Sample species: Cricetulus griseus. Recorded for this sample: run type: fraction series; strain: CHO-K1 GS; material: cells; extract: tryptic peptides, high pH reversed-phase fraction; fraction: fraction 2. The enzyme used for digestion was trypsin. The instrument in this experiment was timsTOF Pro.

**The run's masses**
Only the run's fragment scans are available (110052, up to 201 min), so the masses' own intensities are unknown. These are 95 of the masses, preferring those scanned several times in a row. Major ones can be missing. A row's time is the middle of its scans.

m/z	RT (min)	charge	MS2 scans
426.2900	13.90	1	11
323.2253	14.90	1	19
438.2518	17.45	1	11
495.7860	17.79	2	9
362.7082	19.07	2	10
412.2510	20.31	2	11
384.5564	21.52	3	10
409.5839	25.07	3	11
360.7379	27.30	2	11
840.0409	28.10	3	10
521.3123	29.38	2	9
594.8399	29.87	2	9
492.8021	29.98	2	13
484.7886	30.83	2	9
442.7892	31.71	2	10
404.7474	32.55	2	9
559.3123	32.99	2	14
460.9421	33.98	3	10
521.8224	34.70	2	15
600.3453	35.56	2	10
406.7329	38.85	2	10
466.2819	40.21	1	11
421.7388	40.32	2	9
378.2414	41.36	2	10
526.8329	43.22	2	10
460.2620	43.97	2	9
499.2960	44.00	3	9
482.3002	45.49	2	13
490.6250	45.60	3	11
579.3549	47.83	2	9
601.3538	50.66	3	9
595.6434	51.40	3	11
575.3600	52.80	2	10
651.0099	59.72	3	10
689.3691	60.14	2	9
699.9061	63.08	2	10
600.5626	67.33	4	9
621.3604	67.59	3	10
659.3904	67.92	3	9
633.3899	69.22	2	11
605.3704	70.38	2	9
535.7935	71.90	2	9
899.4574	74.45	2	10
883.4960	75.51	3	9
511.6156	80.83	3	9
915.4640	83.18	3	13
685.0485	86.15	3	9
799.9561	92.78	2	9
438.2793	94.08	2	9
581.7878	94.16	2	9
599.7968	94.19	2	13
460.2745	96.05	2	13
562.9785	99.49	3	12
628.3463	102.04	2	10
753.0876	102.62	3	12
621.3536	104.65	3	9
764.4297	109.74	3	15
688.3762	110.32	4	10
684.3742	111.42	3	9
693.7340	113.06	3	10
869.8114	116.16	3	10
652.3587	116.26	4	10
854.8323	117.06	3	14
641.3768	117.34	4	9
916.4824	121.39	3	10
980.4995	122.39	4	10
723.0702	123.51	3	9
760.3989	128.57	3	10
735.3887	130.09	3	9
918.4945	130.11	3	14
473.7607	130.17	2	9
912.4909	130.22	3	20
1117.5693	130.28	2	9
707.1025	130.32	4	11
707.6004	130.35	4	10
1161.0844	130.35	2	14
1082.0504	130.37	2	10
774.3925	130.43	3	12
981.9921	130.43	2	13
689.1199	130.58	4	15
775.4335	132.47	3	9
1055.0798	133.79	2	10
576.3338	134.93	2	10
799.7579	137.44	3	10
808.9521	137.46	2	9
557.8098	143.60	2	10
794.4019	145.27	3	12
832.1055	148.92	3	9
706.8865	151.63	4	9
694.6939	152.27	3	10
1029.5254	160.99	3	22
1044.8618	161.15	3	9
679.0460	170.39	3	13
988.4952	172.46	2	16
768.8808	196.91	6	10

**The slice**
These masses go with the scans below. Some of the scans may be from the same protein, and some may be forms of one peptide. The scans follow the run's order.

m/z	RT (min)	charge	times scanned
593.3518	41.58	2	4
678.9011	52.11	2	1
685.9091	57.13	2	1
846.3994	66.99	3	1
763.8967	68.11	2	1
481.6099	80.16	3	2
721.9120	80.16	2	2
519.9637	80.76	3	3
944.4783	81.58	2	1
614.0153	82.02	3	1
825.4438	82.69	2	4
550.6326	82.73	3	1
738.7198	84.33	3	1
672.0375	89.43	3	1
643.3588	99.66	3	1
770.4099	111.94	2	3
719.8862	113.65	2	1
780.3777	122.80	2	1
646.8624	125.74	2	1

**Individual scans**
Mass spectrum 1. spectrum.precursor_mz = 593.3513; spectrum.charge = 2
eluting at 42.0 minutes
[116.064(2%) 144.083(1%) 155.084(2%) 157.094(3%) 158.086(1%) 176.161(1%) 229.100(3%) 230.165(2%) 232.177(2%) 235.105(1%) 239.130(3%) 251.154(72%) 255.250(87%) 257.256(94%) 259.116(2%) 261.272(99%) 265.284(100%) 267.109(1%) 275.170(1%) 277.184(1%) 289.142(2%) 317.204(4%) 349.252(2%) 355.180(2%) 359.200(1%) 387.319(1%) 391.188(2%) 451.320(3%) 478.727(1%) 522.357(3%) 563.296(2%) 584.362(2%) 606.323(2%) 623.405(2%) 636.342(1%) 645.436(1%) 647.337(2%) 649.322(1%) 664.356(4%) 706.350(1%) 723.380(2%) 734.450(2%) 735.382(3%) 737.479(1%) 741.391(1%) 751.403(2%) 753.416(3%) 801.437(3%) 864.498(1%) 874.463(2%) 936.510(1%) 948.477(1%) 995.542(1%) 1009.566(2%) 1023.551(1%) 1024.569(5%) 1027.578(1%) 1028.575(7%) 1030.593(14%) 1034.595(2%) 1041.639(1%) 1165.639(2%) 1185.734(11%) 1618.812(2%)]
Call: unidentified

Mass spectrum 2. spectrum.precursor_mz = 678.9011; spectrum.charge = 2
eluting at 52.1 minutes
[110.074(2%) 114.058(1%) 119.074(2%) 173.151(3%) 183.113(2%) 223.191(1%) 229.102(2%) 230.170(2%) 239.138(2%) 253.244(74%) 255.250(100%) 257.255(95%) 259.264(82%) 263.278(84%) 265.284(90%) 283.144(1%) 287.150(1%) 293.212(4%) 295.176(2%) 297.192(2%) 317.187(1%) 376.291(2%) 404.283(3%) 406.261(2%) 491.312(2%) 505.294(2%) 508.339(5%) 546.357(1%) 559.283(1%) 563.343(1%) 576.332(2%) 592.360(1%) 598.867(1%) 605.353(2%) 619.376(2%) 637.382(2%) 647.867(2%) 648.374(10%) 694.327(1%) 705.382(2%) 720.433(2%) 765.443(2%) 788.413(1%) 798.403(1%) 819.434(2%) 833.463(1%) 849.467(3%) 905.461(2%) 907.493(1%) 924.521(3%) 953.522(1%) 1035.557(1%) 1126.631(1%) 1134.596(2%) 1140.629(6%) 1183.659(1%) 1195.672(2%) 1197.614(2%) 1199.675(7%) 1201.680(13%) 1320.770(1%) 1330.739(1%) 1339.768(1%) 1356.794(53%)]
Call: (+304.21)-VSTQEGK(+304.21)
Confidence in the match: fairly high, 90%
Other possibilities: none close
From: Gamma-glutamylcyclotransferase (Ggct, G3HJM5)
Peaks accounted for:
m/z 376.291: a1
m/z 404.283: b1
m/z 491.312: b2
m/z 508.339: y2
m/z 592.360: b3
m/z 619.376: y3-H2O
m/z 637.382: y3
m/z 720.433: b4
m/z 765.443: y4
m/z 849.467: b5
m/z 953.522: y6
m/z 1356.794: prec

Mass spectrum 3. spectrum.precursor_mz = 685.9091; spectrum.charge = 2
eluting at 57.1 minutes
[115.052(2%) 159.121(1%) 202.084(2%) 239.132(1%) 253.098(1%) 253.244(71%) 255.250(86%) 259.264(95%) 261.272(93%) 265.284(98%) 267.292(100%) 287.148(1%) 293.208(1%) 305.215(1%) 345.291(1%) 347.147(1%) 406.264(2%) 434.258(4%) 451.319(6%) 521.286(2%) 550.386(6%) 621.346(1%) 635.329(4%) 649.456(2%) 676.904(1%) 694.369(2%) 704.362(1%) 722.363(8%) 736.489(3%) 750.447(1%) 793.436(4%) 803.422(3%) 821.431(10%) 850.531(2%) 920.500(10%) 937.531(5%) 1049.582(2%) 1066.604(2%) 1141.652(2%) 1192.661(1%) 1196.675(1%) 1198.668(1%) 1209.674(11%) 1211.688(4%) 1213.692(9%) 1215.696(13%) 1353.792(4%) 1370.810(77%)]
Call: (+304.21)-ESNSVVK(+304.21)
Confidence in the match: fairly high, 90%
Other possibilities: none close
From: Coatomer subunit beta' (Copb2, A0A8C2L9G7)
Peaks accounted for:
m/z 305.215: whole tag
m/z 406.264: a1
m/z 434.258: b1
m/z 451.319: y1
m/z 521.286: b2
m/z 550.386: y2
m/z 635.329: b3
m/z 649.456: y3
m/z 676.904: prec-H2O²⁺
m/z 694.369: a4
m/z 722.363: b4
m/z 736.489: y4
m/z 793.436: a5
m/z 803.422: b5-H2O
m/z 821.431: b5
m/z 850.531: y5
m/z 920.500: b6
m/z 1370.810: prec

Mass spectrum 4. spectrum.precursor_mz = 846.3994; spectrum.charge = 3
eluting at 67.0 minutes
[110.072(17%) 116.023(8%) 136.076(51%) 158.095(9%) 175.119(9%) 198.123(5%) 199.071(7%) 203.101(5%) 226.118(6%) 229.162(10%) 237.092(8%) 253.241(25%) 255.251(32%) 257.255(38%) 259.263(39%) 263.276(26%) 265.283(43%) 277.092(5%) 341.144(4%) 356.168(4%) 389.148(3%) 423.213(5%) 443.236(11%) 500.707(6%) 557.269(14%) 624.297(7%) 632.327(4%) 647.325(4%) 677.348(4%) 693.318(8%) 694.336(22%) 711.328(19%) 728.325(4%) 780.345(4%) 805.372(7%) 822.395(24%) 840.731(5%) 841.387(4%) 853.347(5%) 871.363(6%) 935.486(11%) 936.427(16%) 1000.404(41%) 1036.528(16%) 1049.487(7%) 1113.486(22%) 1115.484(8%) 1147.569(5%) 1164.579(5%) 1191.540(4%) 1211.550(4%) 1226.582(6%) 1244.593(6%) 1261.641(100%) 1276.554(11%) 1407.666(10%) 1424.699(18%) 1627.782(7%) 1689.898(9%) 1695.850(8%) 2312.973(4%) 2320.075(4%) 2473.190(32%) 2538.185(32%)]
Call: (+304.21)-DM(+15.99)GSC(+57.02)EIYPQTIQHNPNGR
Confidence in the match: high, 99%
Other possibilities: none close
From: Coatomer subunit beta' (Copb2, A0A8C2L9G7)
Peaks accounted for:
m/z 110.072: H immonium
m/z 136.076: Y immonium
m/z 158.095: y1-NH3
m/z 175.119: y1
m/z 198.123: int(PQ-CO)
m/z 226.118: int(PQ)
m/z 443.236: y4
m/z 624.297: b3
m/z 693.318: b4-H2O
m/z 694.336: y6
m/z 711.328: b4
m/z 805.372: y7-NH3
m/z 822.395: y7
m/z 840.731: prec-NH3³⁺
m/z 853.347: b5-H2O
m/z 871.363: b5
m/z 935.486: y8
m/z 1000.404: b6
m/z 1036.528: y9
m/z 1049.487: b7-CH4SO
m/z 1113.486: b7
m/z 1147.569: y10-NH3
m/z 1164.579: y10
m/z 1261.641: y11
m/z 1276.554: b8
m/z 1407.666: y12-NH3
m/z 1424.699: y12

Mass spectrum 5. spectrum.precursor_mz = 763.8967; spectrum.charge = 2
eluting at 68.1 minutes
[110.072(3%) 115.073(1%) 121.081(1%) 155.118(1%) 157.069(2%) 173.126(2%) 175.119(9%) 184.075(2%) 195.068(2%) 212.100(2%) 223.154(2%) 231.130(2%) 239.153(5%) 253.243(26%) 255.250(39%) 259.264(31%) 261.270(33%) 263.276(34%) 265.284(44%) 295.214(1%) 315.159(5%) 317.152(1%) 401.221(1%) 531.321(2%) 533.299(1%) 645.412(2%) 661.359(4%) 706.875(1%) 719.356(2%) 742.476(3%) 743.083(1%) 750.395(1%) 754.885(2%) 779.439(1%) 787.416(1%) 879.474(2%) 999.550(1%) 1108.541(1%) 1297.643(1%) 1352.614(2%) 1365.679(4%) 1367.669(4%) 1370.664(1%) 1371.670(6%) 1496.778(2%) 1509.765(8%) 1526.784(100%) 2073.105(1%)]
Call: (+304.21)-NNQFASASLDR
Confidence in the match: medium, 80%
Other possibilities: none close
From: Coatomer subunit beta' (Copb2, A0A8C2L9G7), if the peptide is right
Peaks accounted for:
m/z 175.119: y1
m/z 533.299: b2
m/z 661.359: b3
m/z 754.885: prec-H2O²⁺
m/z 879.474: b5
m/z 1108.541: y10
m/z 1526.784: prec

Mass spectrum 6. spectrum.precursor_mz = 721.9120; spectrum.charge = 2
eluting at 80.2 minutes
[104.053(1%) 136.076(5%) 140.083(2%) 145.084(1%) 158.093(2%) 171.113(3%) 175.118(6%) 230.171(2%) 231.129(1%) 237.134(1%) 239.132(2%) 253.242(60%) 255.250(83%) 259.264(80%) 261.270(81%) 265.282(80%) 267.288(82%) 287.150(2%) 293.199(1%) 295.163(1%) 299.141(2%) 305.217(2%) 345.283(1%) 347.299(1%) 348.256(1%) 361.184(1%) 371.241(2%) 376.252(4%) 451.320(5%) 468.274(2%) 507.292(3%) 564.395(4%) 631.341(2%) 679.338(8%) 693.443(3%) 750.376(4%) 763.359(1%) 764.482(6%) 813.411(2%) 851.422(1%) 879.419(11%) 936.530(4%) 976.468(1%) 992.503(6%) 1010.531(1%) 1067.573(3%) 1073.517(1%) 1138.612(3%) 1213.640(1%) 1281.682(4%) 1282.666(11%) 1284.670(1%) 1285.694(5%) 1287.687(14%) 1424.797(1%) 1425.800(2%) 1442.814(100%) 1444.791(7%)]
Call: (+304.21)-AMGDAEIK(+304.21)
Confidence in the match: fairly high, 90%
Other possibilities: none close
From: Coatomer subunit beta' (Copb2, A0A8C2L9G7)
Peaks accounted for:
m/z 104.053: M immonium
m/z 348.256: a1
m/z 376.252: b1
m/z 451.320: y1
m/z 507.292: b2
m/z 679.338: b4
m/z 693.443: y3
m/z 750.376: b5
m/z 764.482: y4
m/z 851.422: a6
m/z 879.419: b6
m/z 936.530: y6
m/z 992.503: b7
m/z 1067.573: y7
m/z 1442.814: prec

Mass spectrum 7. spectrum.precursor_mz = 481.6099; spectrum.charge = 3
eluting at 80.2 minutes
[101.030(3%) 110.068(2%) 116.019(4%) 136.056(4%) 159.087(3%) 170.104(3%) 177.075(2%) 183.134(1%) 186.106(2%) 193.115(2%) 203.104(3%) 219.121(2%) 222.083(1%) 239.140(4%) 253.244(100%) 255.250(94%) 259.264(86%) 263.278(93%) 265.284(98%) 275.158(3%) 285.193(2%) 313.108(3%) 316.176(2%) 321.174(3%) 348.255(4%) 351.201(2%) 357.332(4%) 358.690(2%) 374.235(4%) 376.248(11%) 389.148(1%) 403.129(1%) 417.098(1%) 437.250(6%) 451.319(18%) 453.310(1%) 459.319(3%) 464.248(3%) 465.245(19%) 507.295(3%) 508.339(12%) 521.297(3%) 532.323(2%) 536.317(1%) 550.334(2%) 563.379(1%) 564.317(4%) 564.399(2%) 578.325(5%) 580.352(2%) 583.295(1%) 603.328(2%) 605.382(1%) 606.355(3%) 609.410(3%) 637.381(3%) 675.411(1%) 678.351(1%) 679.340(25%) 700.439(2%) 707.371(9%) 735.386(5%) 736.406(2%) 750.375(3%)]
The same neutral mass as scan 6, at another charge and at about the same time. The peaks in common include that scan's b1, b2, b4, b5 and y1.
Call: (+304.21)-AMGDAEIK(+304.21)
Confidence in the match: fairly high, 90%
Other possibilities: none close
From: Coatomer subunit beta' (Copb2, A0A8C2L9G7)
Peaks accounted for:
m/z 348.255: a1
m/z 374.235: y4-NH3²⁺
m/z 376.248: b1
m/z 451.319: y1
m/z 507.295: b2
m/z 536.317: a3
m/z 564.317: b3
m/z 564.399: y2
m/z 679.340: b4
m/z 750.375: b5

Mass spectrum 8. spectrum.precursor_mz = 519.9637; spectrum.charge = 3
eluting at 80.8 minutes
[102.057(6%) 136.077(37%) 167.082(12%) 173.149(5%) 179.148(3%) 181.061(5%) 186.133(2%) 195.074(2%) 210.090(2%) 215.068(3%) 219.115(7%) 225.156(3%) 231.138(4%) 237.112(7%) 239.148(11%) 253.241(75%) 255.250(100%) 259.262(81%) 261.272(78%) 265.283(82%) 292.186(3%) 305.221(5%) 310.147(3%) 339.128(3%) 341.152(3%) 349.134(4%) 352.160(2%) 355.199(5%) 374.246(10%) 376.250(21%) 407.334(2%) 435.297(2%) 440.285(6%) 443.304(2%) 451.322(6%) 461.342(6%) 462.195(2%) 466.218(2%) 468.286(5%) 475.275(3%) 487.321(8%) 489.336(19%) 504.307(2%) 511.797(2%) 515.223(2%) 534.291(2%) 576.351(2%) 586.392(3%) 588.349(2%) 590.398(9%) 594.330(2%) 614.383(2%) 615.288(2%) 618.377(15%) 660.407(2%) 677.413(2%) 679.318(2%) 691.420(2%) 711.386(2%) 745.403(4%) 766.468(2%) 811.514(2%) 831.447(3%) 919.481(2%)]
Call: (+304.21)-AIEPNDYK(+304.21)
Confidence in the match: low, 45%
Other possibilities: none close
From: Gamma-glutamylcyclotransferase (Ggct, G3HJM5), if the peptide is right
Peaks accounted for:
m/z 136.077: Y immonium
m/z 376.250: b1
m/z 451.322: y1
m/z 461.342: a2
m/z 489.336: b2
m/z 614.383: y2
m/z 618.377: b3

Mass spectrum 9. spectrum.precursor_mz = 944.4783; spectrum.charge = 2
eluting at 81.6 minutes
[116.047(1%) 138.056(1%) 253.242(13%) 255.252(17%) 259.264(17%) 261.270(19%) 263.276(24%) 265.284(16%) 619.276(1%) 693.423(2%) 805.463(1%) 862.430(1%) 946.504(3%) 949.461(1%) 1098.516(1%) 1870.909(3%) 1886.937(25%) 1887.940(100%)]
Call: (+304.21)-EEPAMSMDANGK(+304.21)
Confidence in the match: fairly high, 90%
Other possibilities: none close
From: Coatomer subunit beta' (Copb2, A0A8C2L9G7)
Peaks accounted for:
m/z 693.423: y4
m/z 862.430: b5
m/z 949.461: b6
m/z 1887.940: prec

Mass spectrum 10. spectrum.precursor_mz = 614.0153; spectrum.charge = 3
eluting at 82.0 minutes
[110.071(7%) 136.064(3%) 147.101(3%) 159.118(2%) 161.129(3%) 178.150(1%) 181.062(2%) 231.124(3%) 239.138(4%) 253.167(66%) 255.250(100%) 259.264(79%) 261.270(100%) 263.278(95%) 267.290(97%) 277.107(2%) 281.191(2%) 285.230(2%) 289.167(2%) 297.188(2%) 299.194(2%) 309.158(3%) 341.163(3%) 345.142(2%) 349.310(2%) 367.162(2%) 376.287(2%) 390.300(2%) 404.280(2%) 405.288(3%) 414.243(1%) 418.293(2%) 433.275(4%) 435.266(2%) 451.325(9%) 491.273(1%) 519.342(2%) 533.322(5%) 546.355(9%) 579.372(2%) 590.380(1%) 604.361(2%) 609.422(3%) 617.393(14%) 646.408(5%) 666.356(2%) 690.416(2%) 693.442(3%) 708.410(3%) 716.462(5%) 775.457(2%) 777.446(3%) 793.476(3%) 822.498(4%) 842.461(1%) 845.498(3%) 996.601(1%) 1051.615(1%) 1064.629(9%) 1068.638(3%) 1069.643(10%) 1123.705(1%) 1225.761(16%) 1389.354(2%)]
Call: (+304.21)-QLAVEAESEQK(+304.21)
Confidence in the match: fairly high, 90%
Other possibilities: none close
From: Coatomer subunit beta' (Copb2, A0A8C2L9G7)
Peaks accounted for:
m/z 433.275: b1
m/z 451.325: y1
m/z 546.355: b2
m/z 579.372: y2
m/z 617.393: b3
m/z 690.416: y3-H2O
m/z 708.410: y3
m/z 716.462: b4
m/z 777.446: y4-H2O
m/z 845.498: b5

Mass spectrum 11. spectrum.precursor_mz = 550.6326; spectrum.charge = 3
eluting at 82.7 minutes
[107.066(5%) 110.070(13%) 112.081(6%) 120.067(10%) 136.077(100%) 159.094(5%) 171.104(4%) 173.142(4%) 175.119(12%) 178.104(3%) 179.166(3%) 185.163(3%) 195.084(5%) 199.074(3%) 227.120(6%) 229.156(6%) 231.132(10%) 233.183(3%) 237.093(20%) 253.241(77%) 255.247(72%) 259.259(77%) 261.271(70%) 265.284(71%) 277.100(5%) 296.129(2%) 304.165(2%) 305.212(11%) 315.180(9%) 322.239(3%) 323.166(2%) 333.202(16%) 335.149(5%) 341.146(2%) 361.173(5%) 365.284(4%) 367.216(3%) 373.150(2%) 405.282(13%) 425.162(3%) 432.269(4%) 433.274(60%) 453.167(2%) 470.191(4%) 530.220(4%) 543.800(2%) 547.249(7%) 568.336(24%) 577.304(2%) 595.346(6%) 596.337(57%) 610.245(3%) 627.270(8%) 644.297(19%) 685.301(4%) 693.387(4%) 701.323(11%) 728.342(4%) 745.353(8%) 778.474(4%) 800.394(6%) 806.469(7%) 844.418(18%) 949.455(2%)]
Call: (+304.21)-QYPLVTPNEER
Confidence in the match: high, 99%
Other possibilities: none close
From: Coatomer subunit beta' (Copb2, A0A8C2L9G7)
Peaks accounted for:
m/z 136.077: Y immonium
m/z 175.119: y1
m/z 304.165: y2
m/z 341.146: int(PNE)
m/z 405.282: a1
m/z 433.274: b1
m/z 470.191: int(PNEE)
m/z 530.220: y4-NH3
m/z 547.249: y4
m/z 568.336: a2
m/z 596.337: b2
m/z 627.270: y5-NH3
m/z 644.297: y5
m/z 693.387: b3
m/z 745.353: y6
m/z 778.474: a4
m/z 806.469: b4
m/z 844.418: y7

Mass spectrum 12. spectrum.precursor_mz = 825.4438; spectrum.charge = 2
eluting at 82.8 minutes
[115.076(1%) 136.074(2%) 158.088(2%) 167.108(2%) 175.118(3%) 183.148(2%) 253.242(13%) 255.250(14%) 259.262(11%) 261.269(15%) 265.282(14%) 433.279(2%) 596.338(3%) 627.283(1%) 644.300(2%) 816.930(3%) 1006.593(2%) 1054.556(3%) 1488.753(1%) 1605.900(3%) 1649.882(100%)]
The same neutral mass as scan 11, in a different charge state and at about the same time. Recurring here: that scan's b1, b2, y1 and y5.
Call: (+304.21)-QYPLVTPNEER
Confidence in the match: fairly high, 90%
Other possibilities: none close
From: Coatomer subunit beta' (Copb2, A0A8C2L9G7)
Peaks accounted for:
m/z 136.074: Y immonium
m/z 175.118: y1
m/z 433.279: b1
m/z 596.338: b2
m/z 627.283: y5-NH3
m/z 644.300: y5
m/z 816.930: prec-NH3²⁺
m/z 1006.593: b6
m/z 1054.556: y9
m/z 1649.882: prec

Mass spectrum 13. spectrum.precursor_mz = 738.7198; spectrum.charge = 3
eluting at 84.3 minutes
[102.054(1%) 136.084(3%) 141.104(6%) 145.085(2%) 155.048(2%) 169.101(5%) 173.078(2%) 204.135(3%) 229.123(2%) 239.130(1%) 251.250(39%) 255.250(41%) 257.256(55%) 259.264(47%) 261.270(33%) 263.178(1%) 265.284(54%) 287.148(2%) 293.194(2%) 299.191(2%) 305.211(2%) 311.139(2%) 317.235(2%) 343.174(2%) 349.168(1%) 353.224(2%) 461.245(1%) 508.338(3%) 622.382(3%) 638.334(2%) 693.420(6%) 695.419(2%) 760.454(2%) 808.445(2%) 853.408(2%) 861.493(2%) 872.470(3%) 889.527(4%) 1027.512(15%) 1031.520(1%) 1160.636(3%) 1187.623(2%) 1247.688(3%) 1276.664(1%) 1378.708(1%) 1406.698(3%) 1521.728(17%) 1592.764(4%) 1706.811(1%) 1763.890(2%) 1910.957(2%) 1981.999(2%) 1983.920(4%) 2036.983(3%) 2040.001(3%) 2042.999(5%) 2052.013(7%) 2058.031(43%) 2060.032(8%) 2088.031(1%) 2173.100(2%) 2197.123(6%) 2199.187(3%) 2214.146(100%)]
Call: (+304.21)-LGREEPAMSMDANGK(+304.21)
Confidence in the match: fairly high, 90%
Other possibilities: none close
From: Coatomer subunit beta' (Copb2, A0A8C2L9G7)
Peaks accounted for:
m/z 102.054: E immonium
m/z 305.211: whole tag
m/z 461.245: y6-H2O²⁺
m/z 508.338: y2
m/z 622.382: y3
m/z 638.334: b9²⁺
m/z 693.420: y4
m/z 760.454: b4
m/z 808.445: y5
m/z 872.470: b5-NH3
m/z 1378.708: a10
m/z 1406.698: b10
m/z 1521.728: b11
m/z 1592.764: b12
m/z 1706.811: b13
m/z 2214.146: prec

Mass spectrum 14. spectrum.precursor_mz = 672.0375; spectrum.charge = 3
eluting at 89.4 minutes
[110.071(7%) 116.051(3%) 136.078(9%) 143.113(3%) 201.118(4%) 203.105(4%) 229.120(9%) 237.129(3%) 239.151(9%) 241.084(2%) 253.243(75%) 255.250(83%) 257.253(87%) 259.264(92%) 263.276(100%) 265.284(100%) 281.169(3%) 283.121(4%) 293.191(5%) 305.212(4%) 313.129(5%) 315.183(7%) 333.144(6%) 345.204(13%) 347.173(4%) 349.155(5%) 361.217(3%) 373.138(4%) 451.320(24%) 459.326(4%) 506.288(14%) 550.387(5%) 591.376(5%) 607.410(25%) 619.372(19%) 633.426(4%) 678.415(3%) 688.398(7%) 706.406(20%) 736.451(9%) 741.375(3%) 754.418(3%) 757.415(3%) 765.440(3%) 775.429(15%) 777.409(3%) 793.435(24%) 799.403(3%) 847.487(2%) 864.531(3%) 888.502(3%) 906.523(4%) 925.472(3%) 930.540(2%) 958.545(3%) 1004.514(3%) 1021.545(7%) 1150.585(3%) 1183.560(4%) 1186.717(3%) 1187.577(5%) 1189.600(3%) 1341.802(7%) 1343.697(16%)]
Call: (+304.21)-SNLSSLDEQEGVK(+304.21)
Confidence in the match: high, 99%
Other possibilities: none close
From: Gamma-glutamylcyclotransferase (Ggct, G3HJM5)
Peaks accounted for:
m/z 305.212: whole tag
m/z 451.320: y1
m/z 506.288: b2
m/z 550.387: y2
m/z 591.376: a3
m/z 607.410: y3
m/z 619.372: b3
m/z 688.398: b4-H2O
m/z 706.406: b4
m/z 736.451: y4
m/z 765.440: a5
m/z 775.429: b5-H2O
m/z 793.435: b5
m/z 847.487: y5-NH3
m/z 888.502: b6-H2O
m/z 906.523: b6
m/z 1004.514: b7-NH3
m/z 1021.545: b7
m/z 1150.585: b8

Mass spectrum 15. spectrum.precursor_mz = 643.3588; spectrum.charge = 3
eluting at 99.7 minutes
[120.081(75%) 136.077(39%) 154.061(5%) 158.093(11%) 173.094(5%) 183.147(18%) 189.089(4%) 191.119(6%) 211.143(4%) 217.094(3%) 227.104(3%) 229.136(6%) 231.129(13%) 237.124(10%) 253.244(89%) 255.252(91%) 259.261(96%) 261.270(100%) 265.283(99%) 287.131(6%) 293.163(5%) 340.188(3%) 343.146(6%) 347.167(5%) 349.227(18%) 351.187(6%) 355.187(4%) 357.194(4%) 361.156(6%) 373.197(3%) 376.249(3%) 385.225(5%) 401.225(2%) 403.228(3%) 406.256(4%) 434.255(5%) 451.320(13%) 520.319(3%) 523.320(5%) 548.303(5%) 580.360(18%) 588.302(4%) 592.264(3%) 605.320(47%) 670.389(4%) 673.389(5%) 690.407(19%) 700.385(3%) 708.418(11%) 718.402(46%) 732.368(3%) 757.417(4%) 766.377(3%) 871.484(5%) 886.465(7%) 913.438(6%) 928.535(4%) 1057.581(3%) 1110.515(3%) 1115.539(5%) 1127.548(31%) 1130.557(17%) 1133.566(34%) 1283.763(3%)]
Call: (+304.21)-ENGLPLEYQEK(+304.21)
Confidence in the match: high, 99%
Other possibilities: none close
From: Gamma-glutamylcyclotransferase (Ggct, G3HJM5)
Peaks accounted for:
m/z 136.077: Y immonium
m/z 340.188: int(PLE)
m/z 406.256: a1
m/z 434.255: b1
m/z 451.320: y1
m/z 548.303: b2
m/z 580.360: y2
m/z 605.320: b3
m/z 690.407: y3-H2O
m/z 700.385: b4-H2O
m/z 708.418: y3
m/z 718.402: b4
m/z 871.484: y4
m/z 928.535: b6
m/z 1057.581: b7

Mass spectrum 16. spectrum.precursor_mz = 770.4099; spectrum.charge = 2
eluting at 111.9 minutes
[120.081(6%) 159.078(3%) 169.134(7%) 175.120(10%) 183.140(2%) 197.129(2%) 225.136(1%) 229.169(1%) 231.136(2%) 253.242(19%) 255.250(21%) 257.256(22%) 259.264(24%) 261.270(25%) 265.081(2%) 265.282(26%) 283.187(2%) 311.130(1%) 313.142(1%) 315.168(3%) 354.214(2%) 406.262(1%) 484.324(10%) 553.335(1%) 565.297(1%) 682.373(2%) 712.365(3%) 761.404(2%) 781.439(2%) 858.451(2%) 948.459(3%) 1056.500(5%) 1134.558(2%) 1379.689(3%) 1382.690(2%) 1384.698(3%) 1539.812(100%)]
Call: (+304.21)-TFEVC(+57.02)DLPVR
Confidence in the match: fairly high, 90%
Other possibilities: none close
From: Coatomer subunit beta' (Copb2, A0A8C2L9G7)
Peaks accounted for:
m/z 120.081: F immonium
m/z 175.120: y1
m/z 354.214: y3-NH3
m/z 406.262: b1
m/z 484.324: y4
m/z 553.335: b2
m/z 682.373: b3
m/z 761.404: prec-H2O²⁺
m/z 781.439: b4
m/z 858.451: y7
m/z 1056.500: b6
m/z 1134.558: y9
m/z 1539.812: prec

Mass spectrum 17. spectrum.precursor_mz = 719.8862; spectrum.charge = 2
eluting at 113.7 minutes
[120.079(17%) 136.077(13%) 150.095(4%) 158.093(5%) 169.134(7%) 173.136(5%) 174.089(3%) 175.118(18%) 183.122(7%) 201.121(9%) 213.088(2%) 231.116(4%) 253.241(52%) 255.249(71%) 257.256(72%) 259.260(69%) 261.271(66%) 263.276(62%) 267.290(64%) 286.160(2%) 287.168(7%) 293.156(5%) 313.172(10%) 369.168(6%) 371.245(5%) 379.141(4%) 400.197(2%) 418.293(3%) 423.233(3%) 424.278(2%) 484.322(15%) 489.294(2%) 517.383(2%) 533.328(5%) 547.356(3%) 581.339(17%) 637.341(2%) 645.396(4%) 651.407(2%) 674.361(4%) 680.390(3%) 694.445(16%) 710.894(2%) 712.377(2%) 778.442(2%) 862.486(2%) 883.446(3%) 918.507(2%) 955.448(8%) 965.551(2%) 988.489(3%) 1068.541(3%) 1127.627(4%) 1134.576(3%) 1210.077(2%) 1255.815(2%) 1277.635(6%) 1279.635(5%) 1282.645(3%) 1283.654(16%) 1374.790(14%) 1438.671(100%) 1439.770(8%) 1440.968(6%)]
Against scan 16, the neutral mass is about 101.05 Da lighter. Shared peaks include that scan's y1 and y4. Shifted by that mass: scan 16's b4 to 680.390 (b3 here), b6 to 955.448 (b5 here).
Call: (+304.21)-FEVC(+57.02)DLPVR
Confidence in the match: low, 50%
Other possibilities: none close
From: Coatomer subunit beta' (Copb2, A0A8C2L9G7), if the peptide is right
Peaks accounted for:
m/z 120.079: F immonium
m/z 158.093: y1-NH3
m/z 175.118: y1
m/z 484.322: y4
m/z 581.339: y5-H2O
m/z 680.390: b3
m/z 955.448: b5
m/z 1068.541: b6

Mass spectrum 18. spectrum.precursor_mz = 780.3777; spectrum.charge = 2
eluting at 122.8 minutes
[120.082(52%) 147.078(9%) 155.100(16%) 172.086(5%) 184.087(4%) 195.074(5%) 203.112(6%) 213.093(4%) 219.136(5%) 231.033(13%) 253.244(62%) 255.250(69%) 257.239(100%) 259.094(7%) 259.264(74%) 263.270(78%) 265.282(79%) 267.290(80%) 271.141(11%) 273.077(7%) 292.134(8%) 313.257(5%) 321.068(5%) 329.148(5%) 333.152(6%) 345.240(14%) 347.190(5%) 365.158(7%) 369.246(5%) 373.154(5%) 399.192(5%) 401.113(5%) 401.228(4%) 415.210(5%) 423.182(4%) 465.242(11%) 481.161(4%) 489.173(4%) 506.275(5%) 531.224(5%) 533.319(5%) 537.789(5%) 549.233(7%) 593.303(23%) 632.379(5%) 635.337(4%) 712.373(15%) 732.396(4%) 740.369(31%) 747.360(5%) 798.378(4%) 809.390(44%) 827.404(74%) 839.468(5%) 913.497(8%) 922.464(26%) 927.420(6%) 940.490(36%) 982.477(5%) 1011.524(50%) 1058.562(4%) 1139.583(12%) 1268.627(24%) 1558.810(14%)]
Call: (+304.21)-C(+57.02)QFSLAQEC(+57.02)L
Confidence in the match: high, 99%
Other possibilities: none close
From: Coatomer subunit beta' (Copb2, A0A8C2L9G7)
Peaks accounted for:
m/z 120.082: F immonium
m/z 292.134: y2
m/z 329.148: int(AQE)
m/z 465.242: b1
m/z 489.173: int(AQEC(+57.02))
m/z 531.224: y4-H2O
m/z 549.233: y4
m/z 593.303: b2
m/z 712.373: a3
m/z 740.369: b3
m/z 809.390: b4-H2O
m/z 827.404: b4
m/z 940.490: b5
m/z 1011.524: b6
m/z 1139.583: b7
m/z 1268.627: b8

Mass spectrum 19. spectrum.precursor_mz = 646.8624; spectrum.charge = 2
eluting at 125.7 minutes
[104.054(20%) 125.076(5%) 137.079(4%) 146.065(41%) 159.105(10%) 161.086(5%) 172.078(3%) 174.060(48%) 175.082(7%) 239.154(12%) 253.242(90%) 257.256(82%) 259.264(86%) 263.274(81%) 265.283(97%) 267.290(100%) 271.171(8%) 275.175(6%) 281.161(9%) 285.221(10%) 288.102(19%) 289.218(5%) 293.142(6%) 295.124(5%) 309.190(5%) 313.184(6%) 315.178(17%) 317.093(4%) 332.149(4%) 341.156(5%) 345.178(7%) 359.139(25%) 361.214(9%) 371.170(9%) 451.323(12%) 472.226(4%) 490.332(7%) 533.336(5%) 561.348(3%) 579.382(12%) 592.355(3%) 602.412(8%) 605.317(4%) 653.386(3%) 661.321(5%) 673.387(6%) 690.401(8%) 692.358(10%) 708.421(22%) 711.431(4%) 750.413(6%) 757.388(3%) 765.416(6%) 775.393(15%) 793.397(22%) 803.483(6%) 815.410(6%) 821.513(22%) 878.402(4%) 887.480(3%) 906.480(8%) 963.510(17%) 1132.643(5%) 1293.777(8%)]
Call: (+42.01)-MNALLEQK(+304.21)
Confidence in the match: high, 99%
Other possibilities: none close
From: Ankyrin repeat domain-containing protein 40 isoform X2 (Ankrd40, A0A3L7HBX5)
Peaks accounted for:
m/z 104.054: M immonium
m/z 146.065: a1
m/z 174.060: b1
m/z 288.102: b2
m/z 359.139: b3
m/z 451.323: y1
m/z 472.226: b4
m/z 579.382: y2
m/z 690.401: y3-H2O
m/z 708.421: y3
m/z 821.513: y4

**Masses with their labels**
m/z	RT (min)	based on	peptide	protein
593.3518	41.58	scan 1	not assigned	-
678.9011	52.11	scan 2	(+304.21)-VSTQEGK(+304.21)	Ggct
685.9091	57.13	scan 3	(+304.21)-ESNSVVK(+304.21)	Copb2
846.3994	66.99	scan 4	(+304.21)-DM(+15.99)GSC(+57.02)EIYPQTIQHNPNGR	Copb2
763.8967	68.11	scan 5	(+304.21)-NNQFASASLDR (uncertain)	Copb2, if the peptide is right
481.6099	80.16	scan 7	(+304.21)-AMGDAEIK(+304.21)	Copb2
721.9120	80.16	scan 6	(+304.21)-AMGDAEIK(+304.21)	Copb2
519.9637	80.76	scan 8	(+304.21)-AIEPNDYK(+304.21) (only a guess)	Ggct, if the peptide is right
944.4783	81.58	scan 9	(+304.21)-EEPAMSMDANGK(+304.21)	Copb2
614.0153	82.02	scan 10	(+304.21)-QLAVEAESEQK(+304.21)	Copb2
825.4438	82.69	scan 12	(+304.21)-QYPLVTPNEER	Copb2
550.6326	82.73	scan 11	(+304.21)-QYPLVTPNEER	Copb2
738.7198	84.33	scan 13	(+304.21)-LGREEPAMSMDANGK(+304.21)	Copb2
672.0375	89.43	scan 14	(+304.21)-SNLSSLDEQEGVK(+304.21)	Ggct
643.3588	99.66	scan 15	(+304.21)-ENGLPLEYQEK(+304.21)	Ggct
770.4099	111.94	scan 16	(+304.21)-TFEVC(+57.02)DLPVR	Copb2
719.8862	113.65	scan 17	(+304.21)-FEVC(+57.02)DLPVR (uncertain)	Copb2, if the peptide is right
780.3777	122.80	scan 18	(+304.21)-C(+57.02)QFSLAQEC(+57.02)L	Copb2
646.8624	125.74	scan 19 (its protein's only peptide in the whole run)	(+42.01)-MNALLEQK(+304.21)	Ankrd40 (rests on one peptide)

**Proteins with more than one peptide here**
- Scans 2, 14 and 15: 3 peptides of Gamma-glutamylcyclotransferase (Ggct, G3HJM5). These scans cover residues 89-101, 112-118 and 149-159 of its 190 residues. Scan 8 may belong here too.
- Scans 3, 4, 6, 7, 9, 10, 11, 12, 13, 16 and 18: 9 peptides of Coatomer subunit beta' (Copb2, A0A8C2L9G7). These scans cover residues 52-61, 299-313, 329-336, 347-365, 407-413, 659-669, 681-690 and 823-833 of its 905 residues. Scans 5 and 17 may belong here too.